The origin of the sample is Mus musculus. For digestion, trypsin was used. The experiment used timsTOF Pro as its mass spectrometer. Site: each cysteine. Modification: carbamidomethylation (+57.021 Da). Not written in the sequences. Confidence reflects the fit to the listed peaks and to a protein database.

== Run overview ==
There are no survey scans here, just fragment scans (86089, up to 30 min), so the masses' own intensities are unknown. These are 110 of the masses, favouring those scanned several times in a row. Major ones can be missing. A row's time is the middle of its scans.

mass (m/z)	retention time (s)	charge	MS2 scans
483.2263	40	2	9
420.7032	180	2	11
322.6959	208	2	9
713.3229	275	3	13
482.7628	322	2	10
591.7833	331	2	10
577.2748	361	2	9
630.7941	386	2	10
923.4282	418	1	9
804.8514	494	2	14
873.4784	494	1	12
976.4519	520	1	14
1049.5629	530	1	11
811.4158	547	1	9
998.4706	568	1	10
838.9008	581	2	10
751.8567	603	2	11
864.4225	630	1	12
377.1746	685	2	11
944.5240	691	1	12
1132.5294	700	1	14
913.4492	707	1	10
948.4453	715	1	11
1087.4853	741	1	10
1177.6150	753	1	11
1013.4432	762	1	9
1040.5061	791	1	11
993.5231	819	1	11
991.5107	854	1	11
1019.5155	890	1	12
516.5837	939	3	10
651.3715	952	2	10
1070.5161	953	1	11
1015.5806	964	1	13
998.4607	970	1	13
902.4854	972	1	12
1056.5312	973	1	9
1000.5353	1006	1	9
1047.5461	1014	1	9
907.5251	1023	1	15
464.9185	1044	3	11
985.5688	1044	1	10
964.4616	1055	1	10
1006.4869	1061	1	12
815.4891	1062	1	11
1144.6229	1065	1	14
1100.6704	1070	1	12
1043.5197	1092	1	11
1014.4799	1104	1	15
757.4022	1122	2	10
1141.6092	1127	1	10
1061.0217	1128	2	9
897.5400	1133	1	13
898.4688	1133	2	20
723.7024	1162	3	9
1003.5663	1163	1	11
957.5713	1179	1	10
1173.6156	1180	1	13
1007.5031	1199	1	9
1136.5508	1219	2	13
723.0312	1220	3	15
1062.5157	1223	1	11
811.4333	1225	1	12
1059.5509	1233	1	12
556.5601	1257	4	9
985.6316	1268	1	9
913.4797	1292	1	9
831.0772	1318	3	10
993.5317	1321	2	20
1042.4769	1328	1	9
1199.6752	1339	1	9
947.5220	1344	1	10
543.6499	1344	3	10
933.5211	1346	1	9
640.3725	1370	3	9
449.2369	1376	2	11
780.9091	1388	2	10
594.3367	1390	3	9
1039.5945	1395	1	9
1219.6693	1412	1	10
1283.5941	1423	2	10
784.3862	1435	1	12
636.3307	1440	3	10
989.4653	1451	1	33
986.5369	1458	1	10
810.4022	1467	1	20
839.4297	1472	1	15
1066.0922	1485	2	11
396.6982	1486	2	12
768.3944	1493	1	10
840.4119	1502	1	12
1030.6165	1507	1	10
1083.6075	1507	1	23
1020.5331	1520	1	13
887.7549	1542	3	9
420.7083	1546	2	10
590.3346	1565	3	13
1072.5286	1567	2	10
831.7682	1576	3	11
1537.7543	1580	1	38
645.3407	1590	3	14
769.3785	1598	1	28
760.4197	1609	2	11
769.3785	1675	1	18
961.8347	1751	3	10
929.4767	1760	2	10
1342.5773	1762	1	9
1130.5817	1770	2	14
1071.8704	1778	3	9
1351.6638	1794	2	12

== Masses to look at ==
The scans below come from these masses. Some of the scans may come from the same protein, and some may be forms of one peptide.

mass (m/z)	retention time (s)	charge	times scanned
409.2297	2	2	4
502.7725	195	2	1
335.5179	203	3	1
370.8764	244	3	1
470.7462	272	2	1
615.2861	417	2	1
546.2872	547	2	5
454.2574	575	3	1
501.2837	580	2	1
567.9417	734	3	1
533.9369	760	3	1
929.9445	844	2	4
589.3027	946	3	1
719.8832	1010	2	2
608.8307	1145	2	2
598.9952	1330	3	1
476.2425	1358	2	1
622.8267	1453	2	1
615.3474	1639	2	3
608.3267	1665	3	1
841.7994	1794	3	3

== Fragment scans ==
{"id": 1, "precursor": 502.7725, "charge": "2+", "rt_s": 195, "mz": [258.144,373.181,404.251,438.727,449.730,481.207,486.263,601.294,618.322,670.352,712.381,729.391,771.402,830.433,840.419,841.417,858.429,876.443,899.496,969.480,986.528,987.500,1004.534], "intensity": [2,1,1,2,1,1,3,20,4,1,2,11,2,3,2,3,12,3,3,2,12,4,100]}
Peak annotations: y3+ +KEK (404.251), b3+ +RSE (373.181), b4+ +I (486.263), b5+ +D (601.294), b6+ +K (729.391), b7+ +E (858.429), y2-H2O+ (258.144), y7-H2O+ (830.433), b7-H2O+ (840.419), b7-NH3+ (841.417), precursor+ (1004.534)
Shortlist:
- RSEIDKEK	high
Protein: Serine/threonine-protein kinase PRP4 homolog (Prp4k, Q61136)

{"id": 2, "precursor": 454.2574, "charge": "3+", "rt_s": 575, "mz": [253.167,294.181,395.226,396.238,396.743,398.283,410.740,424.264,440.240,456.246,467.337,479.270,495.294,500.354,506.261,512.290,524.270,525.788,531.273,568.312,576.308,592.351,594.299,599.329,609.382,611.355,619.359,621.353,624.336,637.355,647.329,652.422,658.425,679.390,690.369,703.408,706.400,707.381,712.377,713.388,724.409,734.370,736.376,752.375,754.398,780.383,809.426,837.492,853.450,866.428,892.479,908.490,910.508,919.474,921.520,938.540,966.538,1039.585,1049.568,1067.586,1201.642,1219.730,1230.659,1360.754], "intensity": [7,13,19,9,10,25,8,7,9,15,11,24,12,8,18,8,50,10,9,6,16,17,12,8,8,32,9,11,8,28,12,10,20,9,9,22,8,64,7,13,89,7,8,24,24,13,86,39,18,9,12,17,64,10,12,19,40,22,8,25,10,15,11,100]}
Peak annotations: y2+ +FK (294.181), y3+ +T (395.226), y4+ +E (524.270), y5+ +I (637.355), y6+ +D (752.375), y7+ +N (866.428), y10++ +RKP (624.336), b3+ +IRK (398.283), b5+ +PN (609.382), b6+ +D (724.409), b7+ +I (837.492), b8+ +E (966.538), b9+ +T (1067.586), y4-H2O+ (506.261), y6-H2O+ (734.370), y10-NH3+ (1230.659), b2-NH3+ (253.167), b5-NH3+ (592.351), b6-H2O+ (706.400), b6-NH3+ (707.381), b7-NH3++ (410.740), b9-H2O+ (1049.568), b9-NH3++ (525.788), a8+ (938.540), a9+ (1039.585), precursor+ (1360.754)
Shortlist:
- IRKPNDIETFK	high
Protein: Leucine-rich glioma-inactivated protein 1 (Lgi1, Q9JIA1)

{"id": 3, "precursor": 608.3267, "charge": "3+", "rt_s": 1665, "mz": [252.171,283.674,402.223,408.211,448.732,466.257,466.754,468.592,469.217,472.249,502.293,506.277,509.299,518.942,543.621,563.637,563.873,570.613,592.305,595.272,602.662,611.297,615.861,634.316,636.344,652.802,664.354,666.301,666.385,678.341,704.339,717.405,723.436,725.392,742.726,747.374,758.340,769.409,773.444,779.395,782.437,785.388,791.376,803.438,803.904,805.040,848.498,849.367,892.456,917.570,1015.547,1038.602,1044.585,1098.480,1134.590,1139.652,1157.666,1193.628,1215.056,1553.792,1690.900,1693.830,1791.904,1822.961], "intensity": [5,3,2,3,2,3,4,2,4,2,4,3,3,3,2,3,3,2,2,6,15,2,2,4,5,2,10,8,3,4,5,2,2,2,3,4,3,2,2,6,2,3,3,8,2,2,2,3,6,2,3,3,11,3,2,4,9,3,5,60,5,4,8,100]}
Peak annotations: y5+ (595.272), y6+ +A (666.301), y7+ +L (779.395), y12++ (664.354), y14+ +PE (1553.792), b6+ (666.385), b7+ +H (803.438), b7++ (402.223), b8++ +Q (466.257), b9+ +L (1044.585), b10+ +L (1157.666), b2-H2O+ (252.171), b10-H2O+ (1139.652), precursor-NH3+++ (602.662), precursor+ (1822.961)
Shortlist:
- (fo)-LKPEGLHQLLAGFEDK	fairly high
Protein: Inosine triphosphate pyrophosphatase (Itpa, Q9D892)

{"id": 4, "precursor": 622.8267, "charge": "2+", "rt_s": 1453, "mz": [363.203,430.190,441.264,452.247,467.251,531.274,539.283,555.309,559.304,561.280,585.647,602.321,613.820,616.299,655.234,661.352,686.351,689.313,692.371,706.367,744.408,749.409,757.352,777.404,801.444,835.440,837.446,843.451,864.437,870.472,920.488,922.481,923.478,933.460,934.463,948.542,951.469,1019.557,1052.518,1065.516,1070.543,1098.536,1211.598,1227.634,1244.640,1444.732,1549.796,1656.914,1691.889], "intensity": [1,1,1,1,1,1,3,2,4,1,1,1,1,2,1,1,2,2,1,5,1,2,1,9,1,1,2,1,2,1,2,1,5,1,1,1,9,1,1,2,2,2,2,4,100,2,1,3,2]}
Peak annotations: y5+ (539.283), y6+ +F (686.351), b4+ (559.304), b5+ +F (706.367), b6+ +A (777.404), b7+ +S (864.437), b8+ +S (951.469), b9+ +F (1098.536), y3-H2O+ (363.203), b8-H2O+ (933.460), a6+ (749.409), a8+ (923.478), a9+ (1070.543), precursor-H2O++ (613.820), precursor+ (1244.640), b8-H2O+ iso1 (934.463)
Shortlist:
- (fo)-RNFLFASSFK	low
Protein: Leucine-rich glioma-inactivated protein 1 (Lgi1, Q9JIA1), if the peptide is right

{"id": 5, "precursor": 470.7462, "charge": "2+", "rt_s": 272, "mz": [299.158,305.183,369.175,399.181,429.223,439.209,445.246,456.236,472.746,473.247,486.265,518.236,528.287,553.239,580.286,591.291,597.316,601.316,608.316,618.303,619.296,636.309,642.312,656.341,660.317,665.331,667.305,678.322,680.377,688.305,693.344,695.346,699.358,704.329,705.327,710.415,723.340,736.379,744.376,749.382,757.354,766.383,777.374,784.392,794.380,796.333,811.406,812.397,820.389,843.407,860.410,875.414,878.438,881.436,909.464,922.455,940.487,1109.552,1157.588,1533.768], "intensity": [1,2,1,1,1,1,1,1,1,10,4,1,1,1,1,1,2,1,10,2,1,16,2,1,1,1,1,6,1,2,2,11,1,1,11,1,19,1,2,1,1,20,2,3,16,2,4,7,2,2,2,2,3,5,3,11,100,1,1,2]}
Peak annotations: y3+ +SAK (305.183), y6+ +SSY (642.312), y8+ +AA (784.392), b5+ (473.247), b6+ +Y (636.309), b7+ +S (723.340), b8+ +A (794.380), y7-H2O+ (695.346), y8-H2O+ (766.383), b6-H2O+ (618.303), b7-H2O+ (705.327), a6+ (608.316), precursor+ (940.487)
Shortlist:
- RAASSYSAK	high
Protein: Valine--tRNA ligase (Vars1, Q9Z1Q9)

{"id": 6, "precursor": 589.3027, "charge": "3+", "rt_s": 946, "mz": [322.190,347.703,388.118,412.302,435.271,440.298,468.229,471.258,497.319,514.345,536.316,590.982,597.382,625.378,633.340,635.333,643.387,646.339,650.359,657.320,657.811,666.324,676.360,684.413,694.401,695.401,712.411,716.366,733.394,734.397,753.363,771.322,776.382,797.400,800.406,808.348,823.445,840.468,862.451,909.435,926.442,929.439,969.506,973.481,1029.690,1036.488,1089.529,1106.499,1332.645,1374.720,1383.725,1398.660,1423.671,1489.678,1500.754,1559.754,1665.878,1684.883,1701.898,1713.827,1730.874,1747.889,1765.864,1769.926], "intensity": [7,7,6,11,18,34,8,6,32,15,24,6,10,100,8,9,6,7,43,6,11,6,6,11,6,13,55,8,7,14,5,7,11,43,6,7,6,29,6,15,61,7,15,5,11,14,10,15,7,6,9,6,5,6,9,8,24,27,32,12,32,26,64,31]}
Peak annotations: y2+ +FR (322.190), y3+ +L (435.271), y4+ +T (536.316), y5+ +N (650.359), y6+ +M(ox) (797.400), y7+ +E (926.442), b4+ (440.298), b5+ +G (497.319), b6+ +Q (625.378), b7+ +S (712.411), b8+ +Q (840.468), b9+ +E (969.506), b12++ +M(ox)NT (666.324), y5-NH3+ (633.340), y6-CH4SO+ (733.394), y8-H2O+ (1036.488), b7-H2O+ (694.401), b7-H2O++ (347.703), b8-NH3+ (823.445), b12-H2O++ (657.320), b12-NH3++ (657.811), a4+ (412.302), a6+ (597.382), a7+ (684.413)
Shortlist:
- RLGIGQSQEM(ox)NTLFR	high
Protein: La-related protein 1 (Larp1, Q6ZQ58)

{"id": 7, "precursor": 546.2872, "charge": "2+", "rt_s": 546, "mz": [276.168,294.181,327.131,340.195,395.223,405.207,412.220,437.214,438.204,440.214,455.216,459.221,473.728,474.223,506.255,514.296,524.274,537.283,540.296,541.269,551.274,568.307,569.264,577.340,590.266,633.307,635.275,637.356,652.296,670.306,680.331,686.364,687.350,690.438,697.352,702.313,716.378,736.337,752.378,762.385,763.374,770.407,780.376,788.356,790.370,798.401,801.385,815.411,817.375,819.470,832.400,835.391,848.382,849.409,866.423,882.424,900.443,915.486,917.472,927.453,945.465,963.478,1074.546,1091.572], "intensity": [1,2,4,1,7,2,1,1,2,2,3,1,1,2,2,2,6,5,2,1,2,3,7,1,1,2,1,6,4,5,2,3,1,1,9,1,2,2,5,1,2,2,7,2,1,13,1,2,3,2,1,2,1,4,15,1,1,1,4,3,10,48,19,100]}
Against scan 2, this peptide measures about 269.19 Da lighter. Recurring here: that scan's y2+, y3+, y4+, y5+, y6+ and y7+. Moved by the same mass: that scan's b5+ to 340.195 (b3+ here), b6+ to 455.216 (b4+ here), b7+ to 568.307 (b5+ here), b8+ to 697.352 (b6+ here), b9+ to 798.401 (b7+ here).
Peak annotations: y2+ +FK (294.181), y3+ +T (395.223), y4+ +E (524.274), y5+ +I (637.356), y6+ +D (752.378), y7+ +N (866.423), y8+ +P (963.478), b3+ +KPN (340.195), b4+ +D (455.216), b5+ +I (568.307), b6+ +E (697.352), b7+ +T (798.401), b8+ +F (945.465), y2-H2O+ (276.168), y4-H2O+ (506.255), y7-NH3+ (849.409), y8-NH3++ (473.728), b4-H2O+ (437.214), b4-NH3+ (438.204), b5-NH3+ (551.274), b6-NH3+ (680.331), b7-H2O+ (780.376), b8-H2O+ (927.453), a7+ (770.407), a8+ (917.472), precursor-H2O++ (537.283), precursor+ (1091.572), int PND (327.131), int PNDI (440.214), int PNDIET (670.306)
Shortlist:
- KPNDIETFK	high
Protein: Leucine-rich glioma-inactivated protein 1 (Lgi1, Q9JIA1)

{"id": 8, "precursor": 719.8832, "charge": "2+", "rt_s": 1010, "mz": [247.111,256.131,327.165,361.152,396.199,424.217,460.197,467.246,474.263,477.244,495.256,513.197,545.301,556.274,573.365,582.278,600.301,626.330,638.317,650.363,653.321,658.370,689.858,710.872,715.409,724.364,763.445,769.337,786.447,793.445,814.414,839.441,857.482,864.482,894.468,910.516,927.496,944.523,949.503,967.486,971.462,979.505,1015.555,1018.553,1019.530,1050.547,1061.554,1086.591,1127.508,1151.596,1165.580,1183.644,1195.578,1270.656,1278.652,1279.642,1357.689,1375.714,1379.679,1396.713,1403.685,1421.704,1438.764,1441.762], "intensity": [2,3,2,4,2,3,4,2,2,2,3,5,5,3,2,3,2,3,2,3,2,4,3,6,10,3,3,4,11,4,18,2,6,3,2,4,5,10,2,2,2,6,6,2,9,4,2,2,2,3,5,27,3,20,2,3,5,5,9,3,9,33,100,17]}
Peak annotations: y5+ (474.263), y6+ +A (545.301), y8+ +GL (715.409), y9+ +A (786.447), y10+ +A (857.482), y11+ +S (944.523), y12+ +A (1015.555), y13+ +A (1086.591), y14+ +P (1183.644), y15+ +S (1270.656), b3+ +PAS (256.131), b5+ +PA (424.217), b6+ +A (495.256), b7+ +S (582.278), b8+ +A (653.321), b9+ +A (724.364), b11+ +GL (894.468), y11-NH3+ (927.496), b6-H2O+ (477.244), precursor-H2O++ (710.872), precursor+ (1438.764), int ASPA (327.165)
Shortlist:
- PASPAASAAGLAGQAAK	high
Protein: Calcium/calmodulin-dependent protein kinase II gamma (Camk2g, A0A286YCW8)

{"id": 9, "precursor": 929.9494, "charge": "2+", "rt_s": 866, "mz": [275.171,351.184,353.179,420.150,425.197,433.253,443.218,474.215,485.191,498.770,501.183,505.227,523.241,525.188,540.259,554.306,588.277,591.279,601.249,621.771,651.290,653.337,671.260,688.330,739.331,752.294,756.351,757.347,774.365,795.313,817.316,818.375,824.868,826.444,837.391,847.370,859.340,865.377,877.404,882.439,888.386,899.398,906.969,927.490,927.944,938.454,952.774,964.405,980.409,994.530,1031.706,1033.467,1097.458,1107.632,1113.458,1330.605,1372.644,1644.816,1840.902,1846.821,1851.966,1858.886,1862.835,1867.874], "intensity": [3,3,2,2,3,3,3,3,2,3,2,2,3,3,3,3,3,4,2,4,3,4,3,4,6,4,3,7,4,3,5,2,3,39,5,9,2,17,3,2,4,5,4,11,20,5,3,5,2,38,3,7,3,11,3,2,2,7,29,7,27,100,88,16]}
Peak annotations: y8+ (826.444), y10+ +PA (994.530), y11+ +L (1107.632), y11++ (554.306), b5+ (505.227), b7+ +SC (752.294), b8+ +L (865.377), b10+ +PA (1033.467), b8-H2O+ (847.370)
Shortlist:
- SQTSTSCLPAPPAESVAR	low
Protein: Amyloid beta precursor protein binding family B member 1 (Apbb1, Q9QXJ1), if the peptide is right

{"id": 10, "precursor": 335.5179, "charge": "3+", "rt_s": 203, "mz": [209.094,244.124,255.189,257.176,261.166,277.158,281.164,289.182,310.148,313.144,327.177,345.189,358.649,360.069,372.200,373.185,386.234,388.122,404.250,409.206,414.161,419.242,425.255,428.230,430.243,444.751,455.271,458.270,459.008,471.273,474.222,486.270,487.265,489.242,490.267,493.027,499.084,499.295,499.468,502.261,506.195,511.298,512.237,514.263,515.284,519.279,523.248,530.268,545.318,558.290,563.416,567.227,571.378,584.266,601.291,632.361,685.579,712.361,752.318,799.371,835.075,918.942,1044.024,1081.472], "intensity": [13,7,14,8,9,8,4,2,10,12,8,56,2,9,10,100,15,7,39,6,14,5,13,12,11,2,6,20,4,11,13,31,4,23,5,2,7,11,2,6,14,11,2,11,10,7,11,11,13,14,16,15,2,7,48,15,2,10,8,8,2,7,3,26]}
The same neutral mass as scan 1, at another charge and at about the same time. Shared peaks include that scan's b3+, b4+, b5+ and y3+.
Peak annotations: y3+ +KEK (404.250), y4+ +D (519.279), y5+ +I (632.361), b3+ +RSE (373.185), b4+ +I (486.270), b5+ +D (601.291), y3-H2O+ (386.234), y6-H2O++ (372.200), b5-NH3+ (584.266), b6-NH3+ (712.361), a3+ (345.189), a4+ (458.270)
Shortlist:
- RSEIDKEK	medium
Protein: Serine/threonine-protein kinase PRP4 homolog (Prp4k, Q61136), if the peptide is right

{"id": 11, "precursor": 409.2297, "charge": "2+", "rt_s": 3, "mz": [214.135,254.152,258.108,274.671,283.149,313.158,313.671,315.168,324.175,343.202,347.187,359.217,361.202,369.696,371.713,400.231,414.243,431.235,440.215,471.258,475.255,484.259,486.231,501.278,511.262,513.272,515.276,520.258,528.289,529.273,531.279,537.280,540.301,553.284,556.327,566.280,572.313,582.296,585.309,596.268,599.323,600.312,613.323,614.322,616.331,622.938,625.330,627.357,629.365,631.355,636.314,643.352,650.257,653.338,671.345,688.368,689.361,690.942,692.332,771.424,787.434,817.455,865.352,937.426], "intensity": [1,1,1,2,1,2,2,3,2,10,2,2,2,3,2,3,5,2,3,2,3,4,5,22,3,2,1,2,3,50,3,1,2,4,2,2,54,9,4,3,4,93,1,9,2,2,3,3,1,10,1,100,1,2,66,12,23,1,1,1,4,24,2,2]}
Peak annotations: y5+ (475.255), y6+ +R (631.355), b4+ (400.231), b5+ +E (529.273), b6+ +A (600.312), b7+ +A (671.345), y6-NH3+ (614.322), b5-H2O+ (511.262), b6-H2O+ (582.296), b7-H2O+ (653.338), a5+ (501.278), a6+ (572.313), a7+ (643.352), precursor+ (817.455), int GEA (258.108)
Shortlist:
- SVRGEAAK	high
Protein: DnaJ homolog subfamily B member 2 (Dnajb2, Q9QYI5)

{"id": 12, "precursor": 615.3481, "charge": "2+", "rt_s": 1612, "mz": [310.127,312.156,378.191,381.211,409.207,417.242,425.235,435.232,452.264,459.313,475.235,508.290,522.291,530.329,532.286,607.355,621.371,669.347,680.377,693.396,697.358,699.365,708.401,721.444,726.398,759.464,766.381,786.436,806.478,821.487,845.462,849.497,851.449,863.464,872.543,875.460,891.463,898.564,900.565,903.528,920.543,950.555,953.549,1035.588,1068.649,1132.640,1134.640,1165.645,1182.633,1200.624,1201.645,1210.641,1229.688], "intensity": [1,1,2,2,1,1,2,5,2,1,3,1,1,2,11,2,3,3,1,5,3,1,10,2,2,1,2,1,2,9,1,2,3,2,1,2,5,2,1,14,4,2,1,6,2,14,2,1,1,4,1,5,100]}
Peak annotations: y4+ (508.290), y5+ +L (621.371), y6+ +S (708.401), y7+ +I (821.487), y8+ +V (920.543), y9+ +D (1035.588), y10+ +P (1132.640), b4+ (409.207), b5+ +I (522.291), y8-NH3+ (903.528), y8-NH3++ (452.264), a4+ (381.211), precursor+ (1229.688), int PDV (312.156)
Shortlist:
- PPDVISLSFVR	high
Protein: Leucine-rich glioma-inactivated protein 1 (Lgi1, Q9JIA1)

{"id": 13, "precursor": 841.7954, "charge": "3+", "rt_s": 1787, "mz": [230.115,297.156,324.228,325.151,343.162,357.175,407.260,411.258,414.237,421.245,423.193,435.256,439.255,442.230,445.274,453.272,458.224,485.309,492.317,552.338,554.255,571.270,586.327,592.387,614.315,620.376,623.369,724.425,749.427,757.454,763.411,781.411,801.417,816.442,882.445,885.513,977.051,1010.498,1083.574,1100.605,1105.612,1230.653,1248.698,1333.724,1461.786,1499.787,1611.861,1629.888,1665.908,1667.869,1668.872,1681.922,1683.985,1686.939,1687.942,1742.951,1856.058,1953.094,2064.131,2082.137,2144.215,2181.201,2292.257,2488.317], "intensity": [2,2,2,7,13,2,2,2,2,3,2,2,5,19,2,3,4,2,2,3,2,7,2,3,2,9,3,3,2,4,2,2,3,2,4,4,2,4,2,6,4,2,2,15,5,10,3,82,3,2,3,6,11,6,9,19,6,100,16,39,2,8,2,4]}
Peak annotations: y8+ (882.445), y9+ +Q (1010.498), y12+ +PLL (1333.724), y14+ +GA (1461.786), y17+ +LPA (1742.951), y19+ +PL (1953.094), y19++ (977.051), y20+ +E (2082.137), y21+ +V (2181.201), b3+ +(ac)-ATQ (343.162), b4+ +V (442.230), b5+ +E (571.270), b7+ +PL (781.411), y16-H2O+ (1611.861), y20-H2O+ (2064.131), y22-NH3+ (2292.257), b3-H2O+ (325.151), a4+ (414.237), int TQ (230.115), int PAGA (297.156), int PLL (324.228), int QVE (357.175), int VEPL (439.255), int EPLL (453.272), int TQVE (458.224), int PLLPA (492.317)
Shortlist:
- (ac)-ATQVEPLLPAGAPLLQAEEHGLAR	fairly high
Protein: La-related protein 1 (Larp1, Q6ZQ58)

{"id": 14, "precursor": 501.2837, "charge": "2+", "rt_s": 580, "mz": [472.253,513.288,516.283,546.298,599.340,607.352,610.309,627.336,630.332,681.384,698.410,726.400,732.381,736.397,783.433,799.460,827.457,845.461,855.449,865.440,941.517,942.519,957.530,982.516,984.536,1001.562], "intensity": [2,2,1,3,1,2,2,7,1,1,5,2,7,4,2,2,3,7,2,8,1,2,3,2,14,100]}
Peak annotations: y5+ (546.298), y6+ +W (732.381), y7+ +I (845.461), b4+ (513.288), b5+ +N (627.336), b6+ +V (726.400), b7+ +T (827.457), y4-NH3+ (472.253), b5-NH3+ (610.309), a5+ (599.340), a6+ (698.410), a7+ (799.460), precursor+ (1001.562)
Shortlist:
- RIWGNVTR	high
Protein: Valine--tRNA ligase (Vars1, Q9Z1Q9)

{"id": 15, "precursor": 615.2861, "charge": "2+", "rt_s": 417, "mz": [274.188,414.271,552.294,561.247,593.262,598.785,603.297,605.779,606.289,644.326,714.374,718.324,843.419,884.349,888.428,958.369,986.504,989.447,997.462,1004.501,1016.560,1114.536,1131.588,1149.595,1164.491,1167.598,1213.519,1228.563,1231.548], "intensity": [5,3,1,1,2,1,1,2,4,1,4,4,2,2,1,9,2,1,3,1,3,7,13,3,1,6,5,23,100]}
Peak annotations: no ion series assigned
Shortlist: no reliable match

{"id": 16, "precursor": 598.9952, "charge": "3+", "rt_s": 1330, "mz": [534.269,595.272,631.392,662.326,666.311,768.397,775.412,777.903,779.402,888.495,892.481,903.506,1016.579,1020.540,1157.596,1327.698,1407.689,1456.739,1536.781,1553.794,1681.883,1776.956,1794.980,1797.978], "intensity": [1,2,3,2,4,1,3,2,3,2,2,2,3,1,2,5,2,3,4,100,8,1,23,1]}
Relative to scan 3, this peptide measures about 27.99 Da lighter. Shared peaks include that scan's y5+, y6+, y7+ and y14+. Moved by the same mass: that scan's b9+ to 1016.579.
Peak annotations: y5+ (595.272), y6+ +A (666.311), y7+ +L (779.402), y8+ +L (892.481), y9+ +Q (1020.540), y10+ +H (1157.596), y12+ +GL (1327.698), y13+ +E (1456.739), y14+ +P (1553.794), y15+ +K (1681.883), b8+ (903.506), b9+ +L (1016.579), y14-NH3+ (1536.781), y14-H2O++ (768.397), precursor+ (1794.980), int PEGLH (534.269), int PEGLHQ (662.326)
Shortlist:
- LKPEGLHQLLAGFEDK	high
Protein: Inosine triphosphate pyrophosphatase (Itpa, Q9D892)

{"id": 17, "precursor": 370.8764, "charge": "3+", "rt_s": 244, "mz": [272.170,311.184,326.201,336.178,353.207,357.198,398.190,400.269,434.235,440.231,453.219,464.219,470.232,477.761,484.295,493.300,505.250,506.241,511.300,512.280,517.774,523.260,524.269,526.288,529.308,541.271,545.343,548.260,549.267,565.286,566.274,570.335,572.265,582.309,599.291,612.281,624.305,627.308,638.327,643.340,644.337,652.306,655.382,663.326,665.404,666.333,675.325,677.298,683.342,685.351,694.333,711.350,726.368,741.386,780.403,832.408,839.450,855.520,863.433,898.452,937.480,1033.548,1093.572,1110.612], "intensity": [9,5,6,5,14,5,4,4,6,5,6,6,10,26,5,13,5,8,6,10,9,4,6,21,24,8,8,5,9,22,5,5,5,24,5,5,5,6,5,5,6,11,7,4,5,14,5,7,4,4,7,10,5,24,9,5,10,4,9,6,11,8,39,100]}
Peak annotations: y2+ +PR (272.170), y3+ +K (400.269), y4+ +E (529.308), y5+ +D (644.337), y6+ +P (741.386), y8++ +GR (477.761), b5+ (582.309), b6+ +E (711.350), b7+ +K (839.450), y4-H2O+ (511.300), y4-NH3+ (512.280), y5-NH3+ (627.308), y8-NH3+ (937.480), b3-NH3+ (353.207), b5-NH3+ (565.286), b6-NH3+ (694.333), precursor+ (1110.612), int GRP (311.184)
Shortlist:
- RGRPDEKPR	high
Protein: Hepatoma-derived growth factor-related protein 2 (Hdgfl2, Q3UMU9)

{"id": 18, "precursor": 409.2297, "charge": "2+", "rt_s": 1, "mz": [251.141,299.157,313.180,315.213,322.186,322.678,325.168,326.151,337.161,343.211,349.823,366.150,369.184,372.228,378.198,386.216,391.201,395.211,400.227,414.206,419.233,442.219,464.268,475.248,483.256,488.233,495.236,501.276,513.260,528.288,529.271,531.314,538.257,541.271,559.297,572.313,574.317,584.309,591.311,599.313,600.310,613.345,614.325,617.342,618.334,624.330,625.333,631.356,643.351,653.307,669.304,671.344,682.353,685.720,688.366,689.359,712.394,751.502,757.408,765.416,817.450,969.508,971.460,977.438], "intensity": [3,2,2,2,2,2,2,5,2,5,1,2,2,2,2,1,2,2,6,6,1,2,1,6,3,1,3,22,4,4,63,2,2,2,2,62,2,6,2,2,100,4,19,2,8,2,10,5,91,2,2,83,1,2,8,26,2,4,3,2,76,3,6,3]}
The same precursor as scan 11 and at about the same time. Shared peaks include that scan's b4+, b5+, b6+, b7+, y5+ and y6+.
Peak annotations: y5+ (475.248), y6+ +R (631.356), b3+ +SVR (343.211), b4+ +G (400.227), b5+ +E (529.271), b6+ +A (600.310), b7+ +A (671.344), y6-H2O+ (613.345), y6-NH3+ (614.325), a3+ (315.213), a5+ (501.276), a6+ (572.313), a7+ (643.351), precursor+ (817.450), int RGEA (414.206)
Shortlist:
- SVRGEAAK	high
Protein: DnaJ homolog subfamily B member 2 (Dnajb2, Q9QYI5)

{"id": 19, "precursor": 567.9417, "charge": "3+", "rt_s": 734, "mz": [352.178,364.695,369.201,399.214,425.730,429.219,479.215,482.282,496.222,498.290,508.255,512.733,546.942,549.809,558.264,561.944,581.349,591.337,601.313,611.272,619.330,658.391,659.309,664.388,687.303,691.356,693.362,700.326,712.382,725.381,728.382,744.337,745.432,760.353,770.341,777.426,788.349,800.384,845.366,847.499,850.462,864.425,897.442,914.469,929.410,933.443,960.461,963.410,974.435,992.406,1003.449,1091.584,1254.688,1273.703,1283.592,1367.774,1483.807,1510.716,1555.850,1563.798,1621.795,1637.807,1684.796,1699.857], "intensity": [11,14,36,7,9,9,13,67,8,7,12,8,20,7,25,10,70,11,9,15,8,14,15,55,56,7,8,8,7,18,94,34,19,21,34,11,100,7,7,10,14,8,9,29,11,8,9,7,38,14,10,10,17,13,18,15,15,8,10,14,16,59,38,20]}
Peak annotations: y3+ +HGR (369.201), y4+ +I (482.282), y5+ +V (581.349), y6+ +M(ox) (728.382), y6++ (364.695), y7+ +W (914.469), y8++ +T (508.255), b4+ (429.219), b5+ +E (558.264), b6+ +E (687.303), b7+ +T (788.349), b8+ +W (974.435), y3-NH3+ (352.178), y6-CH4SO+ (664.388), y7-CH4SO+ (850.462), y7-NH3+ (897.442), b7-H2O+ (770.341), b8-NH3++ (479.215), a6+ (659.309), a7+ (760.353), precursor-H2O+++ (561.944)
Shortlist:
- RNSAEETWM(ox)VIHGR	high
Protein: Cytochrome b5 type B (Cyb5b, Q9CQX2)

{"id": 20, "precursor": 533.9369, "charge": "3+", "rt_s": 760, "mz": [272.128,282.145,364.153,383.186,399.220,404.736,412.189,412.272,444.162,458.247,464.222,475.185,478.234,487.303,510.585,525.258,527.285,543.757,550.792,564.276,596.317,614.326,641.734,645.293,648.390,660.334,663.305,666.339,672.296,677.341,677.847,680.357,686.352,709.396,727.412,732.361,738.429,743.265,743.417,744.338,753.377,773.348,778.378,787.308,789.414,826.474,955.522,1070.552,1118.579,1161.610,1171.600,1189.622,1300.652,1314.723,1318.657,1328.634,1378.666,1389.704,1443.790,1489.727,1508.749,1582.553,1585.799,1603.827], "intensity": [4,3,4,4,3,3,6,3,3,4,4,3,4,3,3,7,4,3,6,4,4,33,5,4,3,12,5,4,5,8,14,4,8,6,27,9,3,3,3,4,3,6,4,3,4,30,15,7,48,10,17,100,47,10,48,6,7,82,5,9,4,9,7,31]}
Peak annotations: y3+ +KHK (412.272), y4+ +D (527.285), y5+ +S (614.326), y6+ +L (727.412), y7+ +V (826.474), y8+ +E (955.522), y9+ +Y (1118.579), y10+ +A (1189.622), y11+ +E (1318.657), y12+ +A (1389.704), b3+ +(pyro)-EVA (282.145), b6+ +EAY (645.293), y5-H2O+ (596.317), y6-H2O+ (709.396), y7-H2O++ (404.736), y9-H2O++ (550.792), y10-H2O+ (1171.600), y11-H2O+ (1300.652), y12-H2O++ (686.352), b5-H2O+ (464.222), int EAY (364.153)
Shortlist:
- (pyro)-EVAEAYEVLSDKHK	very low
Protein: DnaJ homolog subfamily B member 2 (Dnajb2, Q9QYI5), if the peptide is right

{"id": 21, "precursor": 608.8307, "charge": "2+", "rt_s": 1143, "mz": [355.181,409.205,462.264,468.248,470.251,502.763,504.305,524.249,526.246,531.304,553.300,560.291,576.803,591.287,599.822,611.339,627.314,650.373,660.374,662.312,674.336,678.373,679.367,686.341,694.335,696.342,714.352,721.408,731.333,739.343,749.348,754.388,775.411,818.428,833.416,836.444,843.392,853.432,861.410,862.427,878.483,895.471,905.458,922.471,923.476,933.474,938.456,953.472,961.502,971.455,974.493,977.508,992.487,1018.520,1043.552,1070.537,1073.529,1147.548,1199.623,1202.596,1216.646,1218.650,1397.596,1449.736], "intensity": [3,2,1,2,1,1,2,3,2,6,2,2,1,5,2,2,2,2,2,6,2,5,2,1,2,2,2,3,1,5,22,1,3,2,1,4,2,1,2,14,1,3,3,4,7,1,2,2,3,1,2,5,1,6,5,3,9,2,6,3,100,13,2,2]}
Peak annotations: y4+ (468.248), b4+ (531.304), b5+ +F (678.373), b7+ +AS (836.444), b8+ +S (923.476), b9+ +F (1070.537), b7-H2O+ (818.428), b8-H2O+ (905.458), precursor-H2O++ (599.822), precursor+ (1216.646)
Shortlist:
- RNFLFASSFK	fairly high
Protein: Leucine-rich glioma-inactivated protein 1 (Lgi1, Q9JIA1)

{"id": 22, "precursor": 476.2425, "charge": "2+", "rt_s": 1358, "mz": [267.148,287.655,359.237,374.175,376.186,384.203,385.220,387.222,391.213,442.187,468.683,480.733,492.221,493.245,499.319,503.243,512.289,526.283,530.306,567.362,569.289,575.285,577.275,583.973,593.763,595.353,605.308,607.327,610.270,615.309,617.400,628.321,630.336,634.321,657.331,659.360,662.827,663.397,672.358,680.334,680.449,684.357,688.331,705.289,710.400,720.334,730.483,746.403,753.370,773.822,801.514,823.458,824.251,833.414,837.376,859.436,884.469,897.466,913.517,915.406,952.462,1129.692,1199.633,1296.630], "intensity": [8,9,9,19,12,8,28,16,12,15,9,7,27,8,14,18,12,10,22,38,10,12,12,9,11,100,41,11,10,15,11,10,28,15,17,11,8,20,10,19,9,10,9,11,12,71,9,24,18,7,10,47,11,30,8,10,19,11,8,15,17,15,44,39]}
Peak annotations: no ion series assigned
Shortlist: unassigned
A peptide near this m/z would explain some peaks: DRLPLLDIACNK (3+, m/z 476.59): b3+ (385.220), y4+ (492.221), b5+ (595.353), y5+ (605.308), y6+ (720.334), y7+ (833.414)

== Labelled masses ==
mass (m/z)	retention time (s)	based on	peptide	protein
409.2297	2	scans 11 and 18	SVRGEAAK	Dnajb2
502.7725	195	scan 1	RSEIDKEK	Prp4k
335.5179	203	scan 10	RSEIDKEK (uncertain)	Prp4k, if the peptide is right
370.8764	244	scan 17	RGRPDEKPR	Hdgfl2
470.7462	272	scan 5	RAASSYSAK	Vars1
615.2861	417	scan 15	unknown	-
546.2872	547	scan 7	KPNDIETFK	Lgi1
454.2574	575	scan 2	IRKPNDIETFK	Lgi1
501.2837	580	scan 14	RIWGNVTR	Vars1
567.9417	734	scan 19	RNSAEETWM(ox)VIHGR	Cyb5b
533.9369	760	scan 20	(pyro)-EVAEAYEVLSDKHK (only a guess)	Dnajb2, if the peptide is right
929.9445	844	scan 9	SQTSTSCLPAPPAESVAR (uncertain)	Apbb1, if the peptide is right
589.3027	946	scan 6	RLGIGQSQEM(ox)NTLFR	Larp1
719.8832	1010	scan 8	PASPAASAAGLAGQAAK	Camk2g
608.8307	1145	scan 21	RNFLFASSFK	Lgi1
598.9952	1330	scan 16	LKPEGLHQLLAGFEDK	Itpa
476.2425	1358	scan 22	unknown	-
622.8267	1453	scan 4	(fo)-RNFLFASSFK (uncertain)	Lgi1, if the peptide is right
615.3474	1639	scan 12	PPDVISLSFVR	Lgi1
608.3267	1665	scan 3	(fo)-LKPEGLHQLLAGFEDK	Itpa
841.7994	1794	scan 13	(ac)-ATQVEPLLPAGAPLLQAEEHGLAR	Larp1

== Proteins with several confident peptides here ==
- Scans 2, 7, 12 and 21: 4 peptides of Leucine-rich glioma-inactivated protein 1 (Lgi1, Q9JIA1). These scans cover residues 66-76, 329-339 and 533-542 of its 557 residues. Scan 4 may belong here too.
- Scans 5 and 14: 2 peptides of Valine--tRNA ligase (Vars1, Q9Z1Q9). These scans cover residues 182-189 and 1221-1229 of its 1263 residues.
- Scans 6 and 13: 2 peptides of La-related protein 1 (Larp1, Q6ZQ58). These scans cover residues 2-25 and 880-894 of its 1072 residues.